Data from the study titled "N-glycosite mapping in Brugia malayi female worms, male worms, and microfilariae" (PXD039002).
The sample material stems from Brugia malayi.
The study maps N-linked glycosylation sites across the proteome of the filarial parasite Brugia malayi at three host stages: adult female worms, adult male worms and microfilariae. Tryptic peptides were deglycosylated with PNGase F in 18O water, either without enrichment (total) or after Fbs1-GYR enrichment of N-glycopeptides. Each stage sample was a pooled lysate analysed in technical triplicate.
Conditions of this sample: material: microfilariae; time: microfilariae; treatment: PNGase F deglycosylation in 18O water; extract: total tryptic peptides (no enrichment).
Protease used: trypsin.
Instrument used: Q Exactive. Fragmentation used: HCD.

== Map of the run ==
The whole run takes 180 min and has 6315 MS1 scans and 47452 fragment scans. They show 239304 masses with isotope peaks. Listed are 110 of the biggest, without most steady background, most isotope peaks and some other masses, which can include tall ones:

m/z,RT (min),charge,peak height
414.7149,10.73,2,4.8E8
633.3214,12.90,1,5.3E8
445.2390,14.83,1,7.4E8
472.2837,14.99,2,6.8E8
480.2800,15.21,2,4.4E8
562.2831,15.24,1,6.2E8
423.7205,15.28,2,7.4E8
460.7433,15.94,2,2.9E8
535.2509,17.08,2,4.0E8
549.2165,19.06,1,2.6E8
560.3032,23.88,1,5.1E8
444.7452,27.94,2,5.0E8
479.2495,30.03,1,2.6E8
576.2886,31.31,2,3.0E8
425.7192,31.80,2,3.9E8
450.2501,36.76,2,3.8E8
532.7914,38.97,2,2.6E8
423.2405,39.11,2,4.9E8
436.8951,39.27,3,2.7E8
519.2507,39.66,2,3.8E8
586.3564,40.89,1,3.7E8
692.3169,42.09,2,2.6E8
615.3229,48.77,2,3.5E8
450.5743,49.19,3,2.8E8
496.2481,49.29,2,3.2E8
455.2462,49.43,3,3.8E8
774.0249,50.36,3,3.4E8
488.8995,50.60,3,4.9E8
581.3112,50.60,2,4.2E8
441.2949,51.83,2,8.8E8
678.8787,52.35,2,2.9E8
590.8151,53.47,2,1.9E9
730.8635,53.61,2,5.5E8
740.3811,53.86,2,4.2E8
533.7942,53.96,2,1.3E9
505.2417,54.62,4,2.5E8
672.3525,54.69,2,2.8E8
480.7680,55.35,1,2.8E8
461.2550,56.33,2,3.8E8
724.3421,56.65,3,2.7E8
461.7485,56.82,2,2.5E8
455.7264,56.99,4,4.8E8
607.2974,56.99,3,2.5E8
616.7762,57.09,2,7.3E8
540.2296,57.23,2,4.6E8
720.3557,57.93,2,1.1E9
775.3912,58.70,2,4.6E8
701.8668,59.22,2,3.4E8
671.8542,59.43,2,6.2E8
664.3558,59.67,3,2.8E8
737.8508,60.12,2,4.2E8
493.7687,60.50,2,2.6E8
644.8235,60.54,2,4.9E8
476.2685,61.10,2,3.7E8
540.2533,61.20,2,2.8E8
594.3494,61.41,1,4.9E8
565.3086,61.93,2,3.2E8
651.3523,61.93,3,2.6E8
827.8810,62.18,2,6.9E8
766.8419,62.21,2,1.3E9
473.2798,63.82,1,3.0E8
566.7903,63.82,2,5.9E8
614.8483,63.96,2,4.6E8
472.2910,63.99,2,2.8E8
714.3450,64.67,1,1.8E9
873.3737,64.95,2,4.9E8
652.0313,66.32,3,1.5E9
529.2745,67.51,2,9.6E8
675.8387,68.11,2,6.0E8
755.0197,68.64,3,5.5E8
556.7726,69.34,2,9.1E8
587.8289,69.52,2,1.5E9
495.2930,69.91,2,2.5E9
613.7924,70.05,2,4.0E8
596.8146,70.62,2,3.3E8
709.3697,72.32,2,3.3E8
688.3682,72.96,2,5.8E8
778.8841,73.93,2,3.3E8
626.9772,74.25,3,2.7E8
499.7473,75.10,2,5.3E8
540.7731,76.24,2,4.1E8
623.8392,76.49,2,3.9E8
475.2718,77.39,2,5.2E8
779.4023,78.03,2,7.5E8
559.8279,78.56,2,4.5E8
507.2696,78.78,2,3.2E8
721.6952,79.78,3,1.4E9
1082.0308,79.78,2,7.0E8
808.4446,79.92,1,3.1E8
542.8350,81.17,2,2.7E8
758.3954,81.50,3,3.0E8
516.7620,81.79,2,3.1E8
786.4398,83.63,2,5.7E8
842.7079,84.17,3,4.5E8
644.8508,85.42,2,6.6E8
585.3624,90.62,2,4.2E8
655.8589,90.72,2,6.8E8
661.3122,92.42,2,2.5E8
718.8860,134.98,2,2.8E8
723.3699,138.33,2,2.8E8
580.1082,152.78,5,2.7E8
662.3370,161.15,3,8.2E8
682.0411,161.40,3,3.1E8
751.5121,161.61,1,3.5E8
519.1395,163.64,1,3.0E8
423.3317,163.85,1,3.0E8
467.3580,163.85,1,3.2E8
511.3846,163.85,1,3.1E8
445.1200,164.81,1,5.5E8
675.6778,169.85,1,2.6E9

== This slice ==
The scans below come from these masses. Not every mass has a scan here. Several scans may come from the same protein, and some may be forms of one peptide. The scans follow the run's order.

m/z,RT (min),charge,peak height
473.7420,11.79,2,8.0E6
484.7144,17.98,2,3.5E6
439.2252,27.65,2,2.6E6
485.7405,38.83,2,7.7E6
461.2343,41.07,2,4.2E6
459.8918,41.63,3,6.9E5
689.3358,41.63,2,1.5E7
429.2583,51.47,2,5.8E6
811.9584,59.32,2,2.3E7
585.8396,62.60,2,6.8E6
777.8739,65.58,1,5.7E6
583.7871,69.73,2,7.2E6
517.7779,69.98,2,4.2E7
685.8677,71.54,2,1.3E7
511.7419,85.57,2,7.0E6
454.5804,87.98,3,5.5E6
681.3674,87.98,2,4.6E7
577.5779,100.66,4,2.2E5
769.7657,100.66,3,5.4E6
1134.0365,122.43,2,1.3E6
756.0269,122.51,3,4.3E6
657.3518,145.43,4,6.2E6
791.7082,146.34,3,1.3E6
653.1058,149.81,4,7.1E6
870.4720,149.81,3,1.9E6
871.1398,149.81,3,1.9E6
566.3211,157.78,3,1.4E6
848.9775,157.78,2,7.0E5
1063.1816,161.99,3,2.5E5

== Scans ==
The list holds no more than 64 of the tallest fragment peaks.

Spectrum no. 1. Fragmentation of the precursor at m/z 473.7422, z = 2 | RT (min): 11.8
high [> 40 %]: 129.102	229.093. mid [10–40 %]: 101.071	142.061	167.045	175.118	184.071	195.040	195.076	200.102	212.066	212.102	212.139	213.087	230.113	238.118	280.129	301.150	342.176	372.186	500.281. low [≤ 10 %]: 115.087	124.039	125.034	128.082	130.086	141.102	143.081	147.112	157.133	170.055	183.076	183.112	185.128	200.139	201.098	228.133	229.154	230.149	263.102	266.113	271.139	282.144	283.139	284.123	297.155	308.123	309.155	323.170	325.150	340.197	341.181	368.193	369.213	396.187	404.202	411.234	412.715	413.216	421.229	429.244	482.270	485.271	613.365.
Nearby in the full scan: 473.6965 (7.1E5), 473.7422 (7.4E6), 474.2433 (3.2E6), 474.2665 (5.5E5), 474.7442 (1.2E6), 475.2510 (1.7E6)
Peptide candidates: unknown

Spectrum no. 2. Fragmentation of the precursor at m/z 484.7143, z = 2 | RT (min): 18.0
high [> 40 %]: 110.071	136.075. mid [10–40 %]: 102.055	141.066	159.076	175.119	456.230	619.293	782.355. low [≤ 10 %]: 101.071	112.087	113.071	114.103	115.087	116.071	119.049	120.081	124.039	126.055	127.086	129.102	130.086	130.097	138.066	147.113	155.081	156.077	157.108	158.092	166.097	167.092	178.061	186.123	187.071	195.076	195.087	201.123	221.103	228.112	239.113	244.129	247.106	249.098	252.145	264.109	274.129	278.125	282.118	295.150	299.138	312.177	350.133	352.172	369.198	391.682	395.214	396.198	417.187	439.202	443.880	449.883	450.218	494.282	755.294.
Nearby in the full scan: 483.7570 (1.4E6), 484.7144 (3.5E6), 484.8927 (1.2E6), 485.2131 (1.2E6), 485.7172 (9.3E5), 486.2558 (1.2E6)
Peptide candidates:
  GEYYSGHR	highly likely
Interpreted peaks: 175.119 is y1; 312.177 is y2; 369.198 is y3; 456.230 is y4; 619.293 is y5; 782.355 is y6; 391.682 is y6++; 187.071 is b2; 350.133 is b3; 157.108 is y1-H2O; 158.092 is y1-NH3; 295.150 is y2-NH3; 352.172 is y3-NH3; 439.202 is y4-NH3; 159.076 is a2; 167.092 is GH-CO internal; 195.087 is GH internal; 264.109 is SGH-H2O internal; 282.118 is SGH internal; 102.055 is E immonium; 110.071 is H immonium; 112.087 is R-NH3 immonium; 136.075 is Y immonium

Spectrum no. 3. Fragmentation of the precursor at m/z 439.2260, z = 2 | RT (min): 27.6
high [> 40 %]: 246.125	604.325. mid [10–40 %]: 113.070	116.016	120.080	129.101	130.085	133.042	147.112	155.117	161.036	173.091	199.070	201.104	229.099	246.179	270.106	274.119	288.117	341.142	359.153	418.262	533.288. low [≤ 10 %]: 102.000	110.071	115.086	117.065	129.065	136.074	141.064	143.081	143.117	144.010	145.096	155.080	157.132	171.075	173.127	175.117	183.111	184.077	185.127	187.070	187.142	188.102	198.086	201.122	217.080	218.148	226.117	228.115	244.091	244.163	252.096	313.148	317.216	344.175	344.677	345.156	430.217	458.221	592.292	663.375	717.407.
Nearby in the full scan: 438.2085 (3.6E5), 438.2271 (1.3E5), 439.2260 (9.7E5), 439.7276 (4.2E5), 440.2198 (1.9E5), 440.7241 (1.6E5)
Peptide candidates:
  C[Carbamidomethyl]LADTAVK	almost certain
Interpreted peaks: 147.112 is y1; 246.179 is y2; 317.216 is y3; 418.262 is y4; 533.288 is y5; 604.325 is y6; 717.407 is y7; 274.119 is b2; 345.156 is b3; 129.101 is y1-H2O; 130.085 is y1-NH3; 201.122 is y4-NH3++; 133.042 is a1; 246.125 is a2; 430.217 is p-H2O++; 145.096 is TA-CO internal; 155.080 is TA-H2O internal; 157.132 is LA-CO internal; 173.091 is TA internal; 185.127 is LA internal; 187.070 is AD internal; 199.070 is DT-H2O internal; 217.080 is DT internal; 270.106 is ADT-H2O internal; 288.117 is ADT internal; 359.153 is ADTA internal

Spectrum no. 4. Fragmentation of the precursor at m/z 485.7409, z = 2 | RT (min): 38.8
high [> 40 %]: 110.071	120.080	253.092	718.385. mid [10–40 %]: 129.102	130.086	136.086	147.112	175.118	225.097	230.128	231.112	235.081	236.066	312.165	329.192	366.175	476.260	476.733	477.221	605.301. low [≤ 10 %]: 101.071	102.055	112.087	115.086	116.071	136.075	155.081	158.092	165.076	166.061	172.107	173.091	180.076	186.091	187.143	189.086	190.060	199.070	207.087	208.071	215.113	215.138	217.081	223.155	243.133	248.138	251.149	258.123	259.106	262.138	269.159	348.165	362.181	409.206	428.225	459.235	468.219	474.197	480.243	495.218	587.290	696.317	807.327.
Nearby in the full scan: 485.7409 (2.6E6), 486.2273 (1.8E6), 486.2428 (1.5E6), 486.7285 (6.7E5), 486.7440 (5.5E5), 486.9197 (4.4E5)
Peptide candidates:
  DHLEFPGR	almost certain
Interpreted peaks: 175.118 is y1; 329.192 is y3; 476.260 is y4; 605.301 is y5; 718.385 is y6; 428.225 is y7++; 253.092 is b2; 366.175 is b3; 495.218 is b4; 158.092 is y1-NH3; 215.113 is y2-NH3; 312.165 is y3-NH3; 459.235 is y4-NH3; 587.290 is y5-H2O; 235.081 is b2-H2O; 348.165 is b3-H2O; 225.097 is a2; 476.733 is p-H2O++; 477.221 is p-NH3++; 155.081 is PG internal; 215.138 is LE-CO internal; 223.155 is HL-CO internal; 243.133 is LE internal; 251.149 is HL internal; 102.055 is E immonium; 110.071 is H immonium; 112.087 is R-NH3 immonium; 120.080 is F immonium

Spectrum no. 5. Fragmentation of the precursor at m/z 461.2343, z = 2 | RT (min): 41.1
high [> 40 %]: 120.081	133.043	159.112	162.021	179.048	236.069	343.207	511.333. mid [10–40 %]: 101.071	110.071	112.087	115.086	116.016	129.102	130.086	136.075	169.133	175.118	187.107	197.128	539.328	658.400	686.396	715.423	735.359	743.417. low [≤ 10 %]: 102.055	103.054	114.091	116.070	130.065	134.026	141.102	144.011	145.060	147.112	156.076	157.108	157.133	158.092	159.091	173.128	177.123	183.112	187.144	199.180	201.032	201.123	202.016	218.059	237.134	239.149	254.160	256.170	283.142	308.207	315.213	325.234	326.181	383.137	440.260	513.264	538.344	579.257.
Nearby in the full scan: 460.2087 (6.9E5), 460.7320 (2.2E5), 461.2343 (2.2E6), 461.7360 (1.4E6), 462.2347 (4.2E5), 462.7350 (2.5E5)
Peptide candidates:
  SVRPVFGC[Carbamidomethyl]	almost certain
Interpreted peaks: 179.048 is y1; 236.069 is y2; 383.137 is y3; 579.257 is y5; 735.359 is y6; 187.107 is b2; 343.207 is b3; 440.260 is b4; 539.328 is b5; 686.396 is b6; 743.417 is b7; 218.059 is y2-H2O; 326.181 is b3-NH3; 159.112 is a2; 315.213 is a3; 511.333 is a5; 658.400 is a6; 715.423 is a7; 169.133 is PV-CO internal; 197.128 is PV internal; 254.160 is RP internal; 112.087 is R-NH3 immonium; 120.081 is F immonium; 133.043 is C(cam) immonium

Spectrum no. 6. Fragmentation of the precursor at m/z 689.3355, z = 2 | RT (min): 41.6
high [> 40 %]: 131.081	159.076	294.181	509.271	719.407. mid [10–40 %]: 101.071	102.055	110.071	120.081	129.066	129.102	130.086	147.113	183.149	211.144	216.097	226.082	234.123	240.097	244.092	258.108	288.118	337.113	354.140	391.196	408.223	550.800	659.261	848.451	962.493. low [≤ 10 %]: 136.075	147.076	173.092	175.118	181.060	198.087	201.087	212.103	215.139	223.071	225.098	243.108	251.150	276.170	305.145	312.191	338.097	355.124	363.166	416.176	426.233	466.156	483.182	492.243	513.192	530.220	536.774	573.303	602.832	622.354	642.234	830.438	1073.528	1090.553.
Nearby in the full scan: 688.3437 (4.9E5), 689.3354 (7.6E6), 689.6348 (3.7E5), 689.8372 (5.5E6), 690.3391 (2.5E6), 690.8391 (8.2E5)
Peptide candidates:
  SAEQNEPITNFK	almost certain
Interpreted peaks: 147.113 is y1; 294.181 is y2; 408.223 is y3; 509.271 is y4; 622.354 is y5; 719.407 is y6; 848.451 is y7; 962.493 is y8; 1090.553 is y9; 159.076 is b2; 288.118 is b3; 416.176 is b4; 530.220 is b5; 659.261 is b6; 129.102 is y1-H2O; 130.086 is y1-NH3; 276.170 is y2-H2O; 391.196 is y3-NH3; 492.243 is y4-NH3; 830.438 is y7-H2O; 1073.528 is y9-NH3; 536.774 is y9-H2O++; 513.192 is b5-NH3; 642.234 is b6-NH3; 131.081 is a2; 173.092 is AE-CO internal; 183.149 is PI-CO internal; 198.087 is TN-H2O internal; 201.087 is AE internal; 211.144 is PI internal; 215.139 is IT internal; 216.097 is TN internal; 226.082 is NE-H2O internal; 240.097 is EQ-H2O internal; 243.108 is QN internal; 244.092 is NE internal; 258.108 is EQ internal; 312.191 is PIT internal; 363.166 is TNF internal; 426.233 is PITN internal; 573.303 is PITNF internal; 101.071 is Q immonium; 102.055 is E immonium; 120.081 is F immonium

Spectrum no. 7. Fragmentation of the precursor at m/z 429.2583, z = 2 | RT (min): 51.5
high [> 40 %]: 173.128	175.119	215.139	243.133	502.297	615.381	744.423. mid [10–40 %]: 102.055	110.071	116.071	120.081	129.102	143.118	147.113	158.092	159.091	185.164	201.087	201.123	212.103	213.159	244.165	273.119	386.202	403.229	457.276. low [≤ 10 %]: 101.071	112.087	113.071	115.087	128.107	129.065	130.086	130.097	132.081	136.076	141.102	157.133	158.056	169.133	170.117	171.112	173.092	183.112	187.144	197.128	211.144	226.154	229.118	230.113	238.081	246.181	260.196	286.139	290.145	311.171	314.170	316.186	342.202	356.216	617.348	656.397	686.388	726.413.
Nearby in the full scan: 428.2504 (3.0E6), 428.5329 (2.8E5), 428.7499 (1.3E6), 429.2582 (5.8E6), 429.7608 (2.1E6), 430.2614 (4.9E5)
Peptide candidates:
  IEIVIDR	highly likely
Interpreted peaks: 175.119 is y1; 290.145 is y2; 403.229 is y3; 502.297 is y4; 615.381 is y5; 744.423 is y6; 243.133 is b2; 356.216 is b3; 158.092 is y1-NH3; 273.119 is y2-NH3; 386.202 is y3-NH3; 726.413 is y6-H2O; 215.139 is a2; 185.164 is IV-CO internal; 201.123 is ID-CO internal; 213.159 is IV internal; 229.118 is ID internal; 342.202 is EIV internal; 102.055 is E immonium; 112.087 is R-NH3 immonium

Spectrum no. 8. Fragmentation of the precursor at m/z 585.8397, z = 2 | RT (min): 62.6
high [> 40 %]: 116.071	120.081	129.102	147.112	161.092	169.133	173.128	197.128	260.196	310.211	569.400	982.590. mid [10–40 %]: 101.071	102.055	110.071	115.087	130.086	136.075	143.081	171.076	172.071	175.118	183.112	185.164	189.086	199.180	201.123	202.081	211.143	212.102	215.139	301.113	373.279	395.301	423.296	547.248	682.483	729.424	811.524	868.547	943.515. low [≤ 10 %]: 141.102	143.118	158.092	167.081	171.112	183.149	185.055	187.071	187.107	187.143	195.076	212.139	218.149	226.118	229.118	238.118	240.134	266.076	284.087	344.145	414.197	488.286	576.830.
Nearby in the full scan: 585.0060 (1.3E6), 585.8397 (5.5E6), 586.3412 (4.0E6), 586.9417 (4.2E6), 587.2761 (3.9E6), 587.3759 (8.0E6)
Peptide candidates:
  TSNGELPVILK	almost certain
Interpreted peaks: 147.112 is y1; 260.196 is y2; 373.279 is y3; 569.400 is y5; 682.483 is y6; 811.524 is y7; 868.547 is y8; 982.590 is y9; 189.086 is b2; 129.102 is y1-H2O; 130.086 is y1-NH3; 171.076 is b2-H2O; 161.092 is a2; 576.830 is p-H2O++; 301.113 is NGE internal; 310.211 is LPV internal; 414.197 is NGEL internal; 423.296 is LPVI internal; 102.055 is E immonium

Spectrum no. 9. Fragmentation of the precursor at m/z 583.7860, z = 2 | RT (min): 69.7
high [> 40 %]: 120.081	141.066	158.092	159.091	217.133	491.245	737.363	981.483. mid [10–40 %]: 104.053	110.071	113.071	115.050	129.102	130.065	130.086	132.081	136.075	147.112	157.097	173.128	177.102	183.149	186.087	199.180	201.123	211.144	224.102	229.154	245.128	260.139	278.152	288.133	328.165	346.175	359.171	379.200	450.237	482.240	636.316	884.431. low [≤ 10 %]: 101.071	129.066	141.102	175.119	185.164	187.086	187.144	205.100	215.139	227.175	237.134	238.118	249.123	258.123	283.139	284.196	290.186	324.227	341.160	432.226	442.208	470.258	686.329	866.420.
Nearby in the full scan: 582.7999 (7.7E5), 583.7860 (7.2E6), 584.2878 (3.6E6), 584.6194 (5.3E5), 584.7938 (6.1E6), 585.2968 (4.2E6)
Peptide candidates:
  NAPFTWATMK	almost certain
Interpreted peaks: 147.112 is y1; 278.152 is y2; 379.200 is y3; 450.237 is y4; 636.316 is y5; 737.363 is y6; 884.431 is y7; 981.483 is y8; 491.245 is y8++; 186.087 is b2; 283.139 is b3; 129.102 is y1-H2O; 130.086 is y1-NH3; 432.226 is y4-H2O; 866.420 is y7-H2O; 482.240 is y8-H2O++; 158.092 is a2; 217.133 is PF-CO internal; 245.128 is PF internal; 249.123 is FT internal; 258.123 is WA internal; 260.139 is TW-CO internal; 288.133 is TW internal; 328.165 is PFT-H2O internal; 341.160 is TWA-H2O internal; 346.175 is PFT internal; 359.171 is TWA internal; 104.053 is M immonium; 120.081 is F immonium; 159.091 is W immonium

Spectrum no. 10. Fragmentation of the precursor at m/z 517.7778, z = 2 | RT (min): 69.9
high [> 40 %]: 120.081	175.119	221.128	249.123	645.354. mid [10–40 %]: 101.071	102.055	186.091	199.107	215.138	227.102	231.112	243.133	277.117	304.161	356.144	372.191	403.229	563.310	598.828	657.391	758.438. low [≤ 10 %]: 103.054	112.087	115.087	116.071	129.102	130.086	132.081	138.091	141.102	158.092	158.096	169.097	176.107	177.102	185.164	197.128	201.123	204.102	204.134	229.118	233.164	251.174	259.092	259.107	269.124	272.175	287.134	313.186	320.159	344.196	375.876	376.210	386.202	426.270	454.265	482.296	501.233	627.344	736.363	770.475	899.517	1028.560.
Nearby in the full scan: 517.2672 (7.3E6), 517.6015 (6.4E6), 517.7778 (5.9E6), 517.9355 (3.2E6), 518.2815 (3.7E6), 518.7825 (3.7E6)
Peptide candidates:
  EFLEIVER	almost certain
Interpreted peaks: 175.119 is y1; 304.161 is y2; 403.229 is y3; 645.354 is y5; 758.438 is y6; 277.117 is b2; 158.092 is y1-NH3; 287.134 is y2-NH3; 386.202 is y3-NH3; 627.344 is y5-H2O; 259.107 is b2-H2O; 372.191 is b3-H2O; 501.233 is b4-H2O; 102.055 is a1; 249.123 is a2; 201.123 is VE-CO internal; 215.138 is LE-CO internal; 229.118 is VE internal; 243.133 is LE internal; 112.087 is R-NH3 immonium; 120.081 is F immonium

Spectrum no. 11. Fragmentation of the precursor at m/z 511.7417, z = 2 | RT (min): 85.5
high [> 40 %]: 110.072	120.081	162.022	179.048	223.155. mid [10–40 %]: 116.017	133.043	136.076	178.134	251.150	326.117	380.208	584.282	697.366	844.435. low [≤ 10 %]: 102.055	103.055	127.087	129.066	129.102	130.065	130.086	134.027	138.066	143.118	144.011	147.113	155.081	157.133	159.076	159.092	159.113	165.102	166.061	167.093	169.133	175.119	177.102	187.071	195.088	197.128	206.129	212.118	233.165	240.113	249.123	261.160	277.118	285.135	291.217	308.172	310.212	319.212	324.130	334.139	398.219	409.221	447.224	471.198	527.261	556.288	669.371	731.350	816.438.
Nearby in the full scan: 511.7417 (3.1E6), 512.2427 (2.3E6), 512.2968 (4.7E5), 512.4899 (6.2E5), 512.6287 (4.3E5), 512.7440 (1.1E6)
Peptide candidates:
  HIFEGLFC[Carbamidomethyl]	almost certain
Interpreted peaks: 179.048 is y1; 326.117 is y2; 251.150 is b2; 398.219 is b3; 527.261 is b4; 584.282 is b5; 697.366 is b6; 844.435 is b7; 380.208 is b3-H2O; 223.155 is a2; 556.288 is a5; 669.371 is a6; 816.438 is a7; 159.076 is EG-CO internal; 187.071 is EG internal; 233.165 is IF-CO internal; 249.123 is FE-CO internal; 261.160 is IF internal; 277.118 is FE internal; 334.139 is FEG internal; 447.224 is IFEG internal; 102.055 is E immonium; 110.072 is H immonium; 120.081 is F immonium; 133.043 is C(cam) immonium

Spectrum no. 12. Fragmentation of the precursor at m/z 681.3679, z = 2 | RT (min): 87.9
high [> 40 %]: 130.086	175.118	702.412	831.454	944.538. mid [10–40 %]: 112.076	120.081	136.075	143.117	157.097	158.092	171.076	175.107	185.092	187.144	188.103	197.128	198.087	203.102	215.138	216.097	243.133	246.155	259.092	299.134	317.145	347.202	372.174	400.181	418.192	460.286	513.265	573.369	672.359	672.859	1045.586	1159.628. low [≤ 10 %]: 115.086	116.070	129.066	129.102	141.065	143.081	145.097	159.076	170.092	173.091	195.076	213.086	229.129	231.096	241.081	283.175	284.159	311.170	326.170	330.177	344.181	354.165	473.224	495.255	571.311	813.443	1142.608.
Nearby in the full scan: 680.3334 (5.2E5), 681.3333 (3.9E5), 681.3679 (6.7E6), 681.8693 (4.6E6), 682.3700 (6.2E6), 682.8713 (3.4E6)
Peptide candidates:
  TTNTLEELLTAR	almost certain
Interpreted peaks: 175.118 is y1; 246.155 is y2; 347.202 is y3; 460.286 is y4; 573.369 is y5; 702.412 is y6; 831.454 is y7; 944.538 is y8; 1045.586 is y9; 1159.628 is y10; 203.102 is b2; 317.145 is b3; 418.192 is b4; 158.092 is y1-NH3; 229.129 is y2-NH3; 330.177 is y3-NH3; 813.443 is y7-H2O; 1142.608 is y10-NH3; 571.311 is y10-H2O++; 185.092 is b2-H2O; 299.134 is b3-H2O; 400.181 is b4-H2O; 513.265 is b5-H2O; 175.107 is a2; 672.359 is p-H2O++; 672.859 is p-NH3++; 145.097 is TA-CO internal; 173.091 is TA internal; 187.144 is TL-CO internal; 188.103 is TN-CO internal; 197.128 is TL-H2O internal; 198.087 is TN-H2O internal; 215.138 is TL internal; 216.097 is TN internal; 231.096 is EE-CO internal; 241.081 is EE-H2O internal; 243.133 is LE internal; 259.092 is EE internal; 326.170 is TLE-H2O internal; 344.181 is TLE internal; 354.165 is LEE-H2O internal; 372.174 is LEE internal; 473.224 is TLEE internal

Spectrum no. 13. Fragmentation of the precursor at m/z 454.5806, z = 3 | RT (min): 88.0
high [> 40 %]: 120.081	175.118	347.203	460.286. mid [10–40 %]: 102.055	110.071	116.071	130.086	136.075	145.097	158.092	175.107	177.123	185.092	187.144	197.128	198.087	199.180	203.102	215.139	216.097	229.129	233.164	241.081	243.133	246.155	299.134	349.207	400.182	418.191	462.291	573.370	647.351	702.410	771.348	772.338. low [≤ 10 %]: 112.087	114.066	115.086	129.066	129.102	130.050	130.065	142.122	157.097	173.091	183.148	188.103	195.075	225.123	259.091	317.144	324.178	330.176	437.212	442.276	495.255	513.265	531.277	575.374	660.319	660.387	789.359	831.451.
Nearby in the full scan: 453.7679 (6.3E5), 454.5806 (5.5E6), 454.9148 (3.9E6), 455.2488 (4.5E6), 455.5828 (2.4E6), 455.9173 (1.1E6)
Same neutral mass as scan 12, in a different charge state and at about the same time. The peaks in common include that scan's b4, y1, y2, y3, y4, y5, y6 and y7.
Peptide candidates:
  TTNTLEELLTAR	almost certain
Interpreted peaks: 175.118 is y1; 246.155 is y2; 347.203 is y3; 460.286 is y4; 573.370 is y5; 702.410 is y6; 831.451 is y7; 203.102 is b2; 317.144 is b3; 418.191 is b4; 531.277 is b5; 660.319 is b6; 789.359 is b7; 158.092 is y1-NH3; 229.129 is y2-NH3; 330.176 is y3-NH3; 442.276 is y4-H2O; 185.092 is b2-H2O; 299.134 is b3-H2O; 400.182 is b4-H2O; 513.265 is b5-H2O; 771.348 is b7-H2O; 772.338 is b7-NH3; 175.107 is a2; 145.097 is TA-CO internal; 173.091 is TA internal; 187.144 is TL-CO internal; 188.103 is TN-CO internal; 197.128 is TL-H2O internal; 198.087 is TN-H2O internal; 215.139 is TL internal; 216.097 is TN internal; 225.123 is LE-H2O internal; 241.081 is EE-H2O internal; 243.133 is LE internal; 259.091 is EE internal; 102.055 is E immonium; 112.087 is R-NH3 immonium

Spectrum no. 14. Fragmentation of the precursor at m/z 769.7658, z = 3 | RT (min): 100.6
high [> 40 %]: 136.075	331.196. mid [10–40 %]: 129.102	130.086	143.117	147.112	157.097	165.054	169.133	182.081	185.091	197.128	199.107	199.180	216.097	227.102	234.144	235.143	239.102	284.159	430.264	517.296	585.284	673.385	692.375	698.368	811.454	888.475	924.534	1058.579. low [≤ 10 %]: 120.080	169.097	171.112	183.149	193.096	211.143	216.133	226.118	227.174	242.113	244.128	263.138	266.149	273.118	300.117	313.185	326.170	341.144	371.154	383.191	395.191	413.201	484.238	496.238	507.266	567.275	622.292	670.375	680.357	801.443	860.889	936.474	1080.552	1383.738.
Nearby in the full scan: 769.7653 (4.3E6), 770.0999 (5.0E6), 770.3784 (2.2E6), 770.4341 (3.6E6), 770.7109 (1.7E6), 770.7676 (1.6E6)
Peptide candidates:
  LLPVSETALPEVGLSQGVSVPSK	almost certain
Interpreted peaks: 147.112 is y1; 234.144 is y2; 331.196 is y3; 430.264 is y4; 517.296 is y5; 673.385 is y7; 801.443 is y8; 888.475 is y9; 1058.579 is y11; 1383.738 is y14; 692.375 is y14++; 227.174 is b2; 811.454 is b8; 924.534 is b9; 129.102 is y1-H2O; 130.086 is y1-NH3; 216.133 is y2-H2O; 313.185 is y3-H2O; 157.097 is y3-H2O++; 199.180 is a2; 226.118 is GVS-H2O internal; 244.128 is GVS internal; 266.149 is PVS-H2O internal; 273.118 is SQG internal; 284.159 is PVS internal; 326.170 is PEV internal; 383.191 is PEVG internal; 413.201 is PVSE internal; 585.284 is PVSETA internal

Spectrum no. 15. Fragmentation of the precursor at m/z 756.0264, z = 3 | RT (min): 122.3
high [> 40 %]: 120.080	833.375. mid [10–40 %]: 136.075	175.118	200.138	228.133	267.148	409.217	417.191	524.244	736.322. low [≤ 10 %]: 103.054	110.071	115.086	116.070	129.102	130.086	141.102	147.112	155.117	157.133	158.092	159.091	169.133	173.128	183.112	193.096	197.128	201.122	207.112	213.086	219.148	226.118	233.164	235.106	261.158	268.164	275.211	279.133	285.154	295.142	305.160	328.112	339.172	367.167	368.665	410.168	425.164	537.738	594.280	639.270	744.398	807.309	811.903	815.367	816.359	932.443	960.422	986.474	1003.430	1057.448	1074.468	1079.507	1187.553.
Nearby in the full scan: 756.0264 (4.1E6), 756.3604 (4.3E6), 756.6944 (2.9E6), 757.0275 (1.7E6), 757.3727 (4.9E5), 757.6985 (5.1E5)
Peptide candidates:
  NIGYEDDPVAIFVPPDDSFR	almost certain
Interpreted peaks: 175.118 is y1; 409.217 is y3; 524.244 is y4; 639.270 is y5; 736.322 is y6; 368.665 is y6++; 833.375 is y7; 417.191 is y7++; 932.443 is y8; 1079.507 is y9; 228.133 is b2; 285.154 is b3; 807.309 is b7; 1003.430 is b9; 1074.468 is b10; 1187.553 is b11; 158.092 is y1-NH3; 305.160 is y2-NH3; 815.367 is y7-H2O; 1057.448 is b10-NH3; 200.138 is a2; 169.133 is PV-CO internal; 197.128 is PV internal; 207.112 is SF-CO internal; 213.086 is DP internal; 233.164 is IF-CO internal; 235.106 is SF internal; 261.158 is IF internal; 268.164 is PVA internal; 328.112 is DDP internal; 425.164 is PPDD internal; 120.080 is F immonium; 136.075 is Y immonium

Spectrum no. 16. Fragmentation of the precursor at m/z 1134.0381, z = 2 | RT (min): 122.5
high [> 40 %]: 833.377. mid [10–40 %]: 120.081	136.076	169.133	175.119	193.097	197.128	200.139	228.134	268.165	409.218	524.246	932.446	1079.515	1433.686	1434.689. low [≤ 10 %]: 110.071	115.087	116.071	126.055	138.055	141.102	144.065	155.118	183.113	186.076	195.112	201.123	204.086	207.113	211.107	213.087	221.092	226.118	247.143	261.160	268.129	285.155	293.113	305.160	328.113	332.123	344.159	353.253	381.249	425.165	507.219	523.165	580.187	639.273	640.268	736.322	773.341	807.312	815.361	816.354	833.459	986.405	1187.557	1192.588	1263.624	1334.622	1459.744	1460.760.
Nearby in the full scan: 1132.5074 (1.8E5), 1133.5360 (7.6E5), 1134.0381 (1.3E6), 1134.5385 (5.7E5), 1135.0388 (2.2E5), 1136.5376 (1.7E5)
Peptide candidates:
  NIGYEDDPVAIFVPPDDSFR isolated at M+1	almost certain
Interpreted peaks: 175.119 is y1; 409.218 is y3; 524.246 is y4; 639.273 is y5; 736.322 is y6; 833.377 is y7; 932.446 is y8; 1079.515 is y9; 1192.588 is y10; 1263.624 is y11; 1459.744 is y13; 228.134 is b2; 285.155 is b3; 807.312 is b7; 1187.557 is b11; 1334.622 is b12; 1433.686 is b13; 305.160 is y2-NH3; 507.219 is y4-NH3; 815.361 is y7-H2O; 816.354 is y7-NH3; 211.107 is b2-NH3; 268.129 is b3-NH3; 986.405 is b9-NH3; 200.139 is a2; 169.133 is PV-CO internal; 193.097 is GY-CO internal; 195.112 is PP internal; 197.128 is PV internal; 213.087 is DP internal; 221.092 is GY internal; 247.143 is FV internal; 261.160 is IF internal; 268.165 is PVA internal; 293.113 is YE internal; 328.113 is DDP internal; 381.249 is PVAI internal; 425.165 is PPDD internal; 523.165 is YEDD internal; 120.081 is F immonium; 136.076 is Y immonium; 1434.689 is b13 iso1

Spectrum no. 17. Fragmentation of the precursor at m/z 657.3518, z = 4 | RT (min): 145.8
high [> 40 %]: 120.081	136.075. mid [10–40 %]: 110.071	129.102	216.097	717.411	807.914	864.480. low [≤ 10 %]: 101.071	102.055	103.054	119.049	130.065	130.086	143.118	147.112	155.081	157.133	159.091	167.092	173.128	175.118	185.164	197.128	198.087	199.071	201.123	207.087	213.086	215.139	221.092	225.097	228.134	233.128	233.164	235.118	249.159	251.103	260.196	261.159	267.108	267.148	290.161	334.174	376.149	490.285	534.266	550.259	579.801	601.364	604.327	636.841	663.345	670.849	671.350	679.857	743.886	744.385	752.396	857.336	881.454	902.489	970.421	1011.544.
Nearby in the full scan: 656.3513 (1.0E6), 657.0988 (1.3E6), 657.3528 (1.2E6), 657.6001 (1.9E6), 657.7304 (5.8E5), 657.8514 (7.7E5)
Peptide candidates:
  YGLYKPGLHEISQQFFINTELK isolated at M+1	almost certain
Interpreted peaks: 147.112 is y1; 260.196 is y2; 490.285 is y4; 604.327 is y5; 717.411 is y6; 864.480 is y7; 1011.544 is y8; 221.092 is b2; 334.174 is b3; 579.801 is b10++; 679.857 is b12++; 743.886 is b13++; 807.914 is b14++; 881.454 is b15++; 129.102 is y1-H2O; 130.086 is y1-NH3; 670.849 is b12-H2O++; 671.350 is b12-NH3++; 155.081 is PG internal; 173.128 is IS-CO internal; 198.087 is SQ-H2O internal; 201.123 is IS internal; 216.097 is SQ internal; 228.134 is IN internal; 233.164 is FI-CO internal; 261.159 is FI internal; 267.108 is HE internal; 534.266 is PGLHE internal; 101.071 is Q immonium; 102.055 is E immonium; 110.071 is H immonium; 120.081 is F immonium; 136.075 is Y immonium; 744.385 is b13++ iso1

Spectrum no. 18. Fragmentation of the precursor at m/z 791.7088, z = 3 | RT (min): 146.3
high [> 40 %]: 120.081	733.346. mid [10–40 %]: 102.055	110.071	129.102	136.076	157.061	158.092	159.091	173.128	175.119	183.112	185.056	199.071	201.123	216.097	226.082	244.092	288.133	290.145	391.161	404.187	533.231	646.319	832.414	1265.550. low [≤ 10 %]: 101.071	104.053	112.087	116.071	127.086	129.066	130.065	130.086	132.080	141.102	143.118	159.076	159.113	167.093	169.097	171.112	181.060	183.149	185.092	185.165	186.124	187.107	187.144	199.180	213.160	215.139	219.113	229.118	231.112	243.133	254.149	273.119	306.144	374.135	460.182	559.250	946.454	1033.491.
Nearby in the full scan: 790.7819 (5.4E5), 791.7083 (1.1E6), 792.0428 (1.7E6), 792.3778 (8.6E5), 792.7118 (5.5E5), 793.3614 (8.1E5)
Peptide candidates:
  NEFSVFASLLN[Deamidated]DSNVSLENDR isolated at M+2	highly likely
Interpreted peaks: 175.119 is y1; 290.145 is y2; 404.187 is y3; 533.231 is y4; 646.319 is y5; 733.346 is y6; 832.414 is y7; 946.454 is y8; 1033.491 is y9; 244.092 is b2; 391.161 is b3; 158.092 is y1-NH3; 273.119 is y2-NH3; 226.082 is b2-H2O; 374.135 is b3-NH3; 460.182 is b4-H2O; 559.250 is b5-H2O; 216.097 is a2; 159.076 is AS internal; 159.113 is SV-CO internal; 169.097 is SV-H2O internal; 173.128 is SL-CO internal; 183.112 is SL-H2O internal; 187.107 is SV internal; 201.123 is SL internal; 215.139 is LE-CO internal; 219.113 is FA internal; 229.118 is LN[Deamidated] internal; 243.133 is LE internal; 288.133 is FAS-H2O internal; 306.144 is FAS internal; 102.055 is E immonium; 112.087 is R-NH3 immonium; 120.081 is F immonium

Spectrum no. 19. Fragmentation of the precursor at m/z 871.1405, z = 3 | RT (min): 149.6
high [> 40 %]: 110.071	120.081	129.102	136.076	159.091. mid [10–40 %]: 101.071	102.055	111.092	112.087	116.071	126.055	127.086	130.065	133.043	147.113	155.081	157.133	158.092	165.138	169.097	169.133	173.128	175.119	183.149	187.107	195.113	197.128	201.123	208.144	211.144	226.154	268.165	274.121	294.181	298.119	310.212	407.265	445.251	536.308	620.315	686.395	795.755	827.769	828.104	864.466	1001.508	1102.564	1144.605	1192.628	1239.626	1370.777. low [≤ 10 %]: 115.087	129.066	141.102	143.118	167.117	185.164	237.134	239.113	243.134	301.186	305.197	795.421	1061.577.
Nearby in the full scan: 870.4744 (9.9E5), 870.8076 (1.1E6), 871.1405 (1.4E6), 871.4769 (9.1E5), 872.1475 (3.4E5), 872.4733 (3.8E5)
Peptide candidates:
  KPPPVLEWNPLVHTEWQLGVGGR isolated at M+2	highly likely
Interpreted peaks: 175.119 is y1; 445.251 is y5; 686.395 is y7; 1001.508 is y9; 1102.564 is y10; 1239.626 is y11; 620.315 is y11++; 1192.628 is y21++; 795.421 is y21+++; 827.769 is y22+++; 226.154 is b2; 1061.577 is b9; 1370.777 is b12; 158.092 is y1-NH3; 208.144 is b2-H2O; 305.197 is b3-H2O; 864.466 is p-H2O+++; 294.181 is PPV internal; 310.212 is PVL internal; 407.265 is PPVL internal; 536.308 is PPVLE internal; 101.071 is Q immonium; 102.055 is E immonium; 110.071 is H immonium; 112.087 is R-NH3 immonium; 159.091 is W immonium; 795.755 is y21+++ iso1; 828.104 is y22+++ iso1

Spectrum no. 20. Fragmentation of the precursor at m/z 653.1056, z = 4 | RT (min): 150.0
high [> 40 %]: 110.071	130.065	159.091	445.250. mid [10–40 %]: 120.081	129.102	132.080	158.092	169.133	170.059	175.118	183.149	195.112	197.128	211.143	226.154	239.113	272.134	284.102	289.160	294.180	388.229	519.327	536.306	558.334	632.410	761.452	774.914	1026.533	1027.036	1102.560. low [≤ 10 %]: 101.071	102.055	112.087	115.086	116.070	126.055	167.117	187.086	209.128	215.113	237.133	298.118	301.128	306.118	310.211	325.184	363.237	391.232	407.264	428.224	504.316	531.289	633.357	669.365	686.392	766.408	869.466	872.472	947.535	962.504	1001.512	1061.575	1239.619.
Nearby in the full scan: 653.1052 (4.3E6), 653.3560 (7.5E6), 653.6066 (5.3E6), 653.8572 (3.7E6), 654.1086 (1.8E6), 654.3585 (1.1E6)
Peptide candidates:
  KPPPVLEWNPLVHTEWQLGVGGR	almost certain
Interpreted peaks: 175.118 is y1; 289.160 is y3; 388.229 is y4; 445.250 is y5; 558.334 is y6; 686.392 is y7; 872.472 is y8; 1001.512 is y9; 1102.560 is y10; 1239.619 is y11; 774.914 is y14++; 226.154 is b2; 519.327 is b5; 632.410 is b6; 761.452 is b7; 947.535 is b8; 1061.575 is b9; 531.289 is b9++; 869.466 is b15++; 962.504 is b16++; 1026.533 is b17++; 158.092 is y1-NH3; 215.113 is y2-NH3; 272.134 is y3-NH3; 428.224 is y5-NH3; 669.365 is y7-NH3; 766.408 is y14-NH3++; 209.128 is b2-NH3; 167.117 is PP-CO internal; 169.133 is PV-CO internal; 183.149 is PL-CO internal; 195.112 is PP internal; 197.128 is PV internal; 211.143 is PL internal; 237.133 is VH internal; 239.113 is HT internal; 294.180 is PPV internal; 301.128 is WN internal; 310.211 is PVL internal; 325.184 is NPL internal; 391.232 is PPPV internal; 407.264 is PPVL internal; 504.316 is PPPVL internal; 536.306 is PPVLE internal; 633.357 is PPPVLE internal; 101.071 is Q immonium; 102.055 is E immonium; 110.071 is H immonium; 112.087 is R-NH3 immonium; 159.091 is W immonium; 1027.036 is b17++ iso1

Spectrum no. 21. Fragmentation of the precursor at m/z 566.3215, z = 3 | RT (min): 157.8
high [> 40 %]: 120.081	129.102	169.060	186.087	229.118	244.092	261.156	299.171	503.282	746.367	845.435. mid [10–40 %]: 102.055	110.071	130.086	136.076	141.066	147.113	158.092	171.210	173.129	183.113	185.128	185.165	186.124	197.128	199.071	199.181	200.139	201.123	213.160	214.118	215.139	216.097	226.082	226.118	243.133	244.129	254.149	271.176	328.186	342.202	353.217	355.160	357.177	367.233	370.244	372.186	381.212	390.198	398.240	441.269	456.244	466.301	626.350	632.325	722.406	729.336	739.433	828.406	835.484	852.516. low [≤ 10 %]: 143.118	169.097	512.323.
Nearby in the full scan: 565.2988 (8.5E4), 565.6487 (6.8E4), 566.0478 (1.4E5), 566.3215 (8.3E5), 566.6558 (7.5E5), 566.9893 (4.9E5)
Peptide candidates:
  ANIVLDLLVNELENK	almost certain
Interpreted peaks: 147.113 is y1; 261.156 is y2; 390.198 is y3; 503.282 is y4; 632.325 is y5; 746.367 is y6; 845.435 is y7; 186.087 is b2; 299.171 is b3; 398.240 is b4; 626.350 is b6; 739.433 is b7; 852.516 is b8; 129.102 is y1-H2O; 130.086 is y1-NH3; 244.129 is y2-NH3; 372.186 is y3-H2O; 729.336 is y6-NH3; 828.406 is y7-NH3; 169.060 is b2-NH3; 381.212 is b4-NH3; 722.406 is b7-NH3; 835.484 is b8-NH3; 158.092 is a2; 271.176 is a3; 370.244 is a4; 185.165 is IV-CO internal; 186.124 is VN-CO internal; 201.123 is LD-CO internal; 213.160 is IV internal; 214.118 is VN internal; 215.139 is EL-CO internal; 216.097 is NE-CO internal; 226.082 is NE-H2O internal; 229.118 is LD internal; 243.133 is EL internal; 244.092 is NE internal; 328.186 is VLD internal; 342.202 is LDL internal; 357.177 is NEL internal; 441.269 is IVLD internal; 456.244 is LVNE internal; 102.055 is E immonium

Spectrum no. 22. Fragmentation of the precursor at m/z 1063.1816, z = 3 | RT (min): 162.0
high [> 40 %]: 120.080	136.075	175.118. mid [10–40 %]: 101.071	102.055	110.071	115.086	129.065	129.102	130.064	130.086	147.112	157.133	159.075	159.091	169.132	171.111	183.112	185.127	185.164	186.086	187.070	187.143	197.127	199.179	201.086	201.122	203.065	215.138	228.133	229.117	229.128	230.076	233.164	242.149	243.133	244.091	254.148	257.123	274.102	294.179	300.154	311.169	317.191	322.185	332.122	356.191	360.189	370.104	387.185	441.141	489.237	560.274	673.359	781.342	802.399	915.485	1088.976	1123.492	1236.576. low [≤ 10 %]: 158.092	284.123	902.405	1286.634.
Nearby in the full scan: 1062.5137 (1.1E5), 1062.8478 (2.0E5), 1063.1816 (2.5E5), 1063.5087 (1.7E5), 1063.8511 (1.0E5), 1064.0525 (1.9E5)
Peptide candidates:
  SDAIDSAELMIIDSFLEVIDNLSENEFR isolated at M+2	highly likely
Interpreted peaks: 175.118 is y1; 322.185 is y2; 781.342 is y6; 1123.492 is y9; 1236.576 is y10; 203.065 is b2; 274.102 is b3; 387.185 is b4; 902.405 is b9; 158.092 is y1-NH3; 300.154 is DAI internal; 102.055 is E immonium; 120.080 is F immonium

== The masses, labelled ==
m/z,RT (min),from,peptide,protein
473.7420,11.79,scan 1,not assigned,-
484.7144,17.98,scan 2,GEYYSGHR,Bm10339 (A0A0J9XX87)
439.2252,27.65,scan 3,C[Carbamidomethyl]LADTAVK,MICOS complex subunit MIC10 (A0A0H5S8G9)
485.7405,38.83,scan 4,DHLEFPGR,Bm10339 (A0A0J9XX87)
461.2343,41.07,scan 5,SVRPVFGC[Carbamidomethyl],Bm10339 (A0A0J9XX87)
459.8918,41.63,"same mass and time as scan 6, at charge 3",SAEQNEPITNFK,Bm10156 (A0A0K0IM88)
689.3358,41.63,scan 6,SAEQNEPITNFK,Bm10156 (A0A0K0IM88)
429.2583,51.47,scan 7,IEIVIDR,Bm10156 (A0A0K0IM88)
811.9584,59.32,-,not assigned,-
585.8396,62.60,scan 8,TSNGELPVILK,Bm10339 (A0A0J9XX87)
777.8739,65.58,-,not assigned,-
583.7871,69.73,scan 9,NAPFTWATMK,Bm10156 (A0A0K0IM88)
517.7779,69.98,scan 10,EFLEIVER,Bm10339 (A0A0J9XX87)
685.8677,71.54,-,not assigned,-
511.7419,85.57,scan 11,HIFEGLFC[Carbamidomethyl],Bm10339 (A0A0J9XX87)
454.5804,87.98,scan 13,TTNTLEELLTAR,Bm10339 (A0A0J9XX87)
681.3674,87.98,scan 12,TTNTLEELLTAR,Bm10339 (A0A0J9XX87)
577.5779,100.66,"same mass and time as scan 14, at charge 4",LLPVSETALPEVGLSQGVSVPSK,Bma-kdp-1
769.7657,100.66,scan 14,LLPVSETALPEVGLSQGVSVPSK,Bma-kdp-1
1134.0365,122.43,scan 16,NIGYEDDPVAIFVPPDDSFR isolated at M+1,Bm10339 (A0A0J9XX87)
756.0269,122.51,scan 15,NIGYEDDPVAIFVPPDDSFR,Bm10339 (A0A0J9XX87)
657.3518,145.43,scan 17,YGLYKPGLHEISQQFFINTELK isolated at M+1,Bma-kdp-1
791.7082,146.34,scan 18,NEFSVFASLLN[Deamidated]DSNVSLENDR isolated at M+2,Bm10339 (A0A0J9XX87)
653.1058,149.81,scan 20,KPPPVLEWNPLVHTEWQLGVGGR,Bma-kdp-1
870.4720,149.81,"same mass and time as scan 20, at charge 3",KPPPVLEWNPLVHTEWQLGVGGR,Bma-kdp-1
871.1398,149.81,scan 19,KPPPVLEWNPLVHTEWQLGVGGR isolated at M+2,Bma-kdp-1
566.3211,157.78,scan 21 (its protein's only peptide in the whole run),ANIVLDLLVNELENK,bma-toe-1 (rests on one peptide)
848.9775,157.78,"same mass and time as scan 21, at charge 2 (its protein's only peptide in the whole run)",ANIVLDLLVNELENK,bma-toe-1 (rests on one peptide)
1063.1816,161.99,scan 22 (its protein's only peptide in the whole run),SDAIDSAELMIIDSFLEVIDNLSENEFR isolated at M+2,bma-toe-1 (rests on one peptide)

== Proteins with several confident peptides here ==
- Scans 2, 4, 5, 8, 10, 11, 12, 13, 15, 16 and 18: 9 peptides of Bm10339 (Bm10339, A0A0J9XX87). These scans cover residues 417-452, 491-498, 523-555, 589-596, 604-614 and 618-625 of its 1043 residues.
- Scans 6, 7 and 9: 3 peptides of Bm10156 (Bm10156, A0A0K0IM88). These scans cover residues 58-69, 104-110 and 114-123 of its 164 residues.
- Scans 14, 17, 19 and 20: 3 peptides of Bm7008 (Bma-kdp-1, A0A0H5SAN7). These scans cover residues 13-35, 89-111 and 130-151 of its 205 residues.
- Scans 21 and 22: 2 peptides of HEAT repeat-containing protein 1 (bma-toe-1, A0A0H5S376). These scans cover residues 1352-1379 and 1493-1507 of its 1618 residues.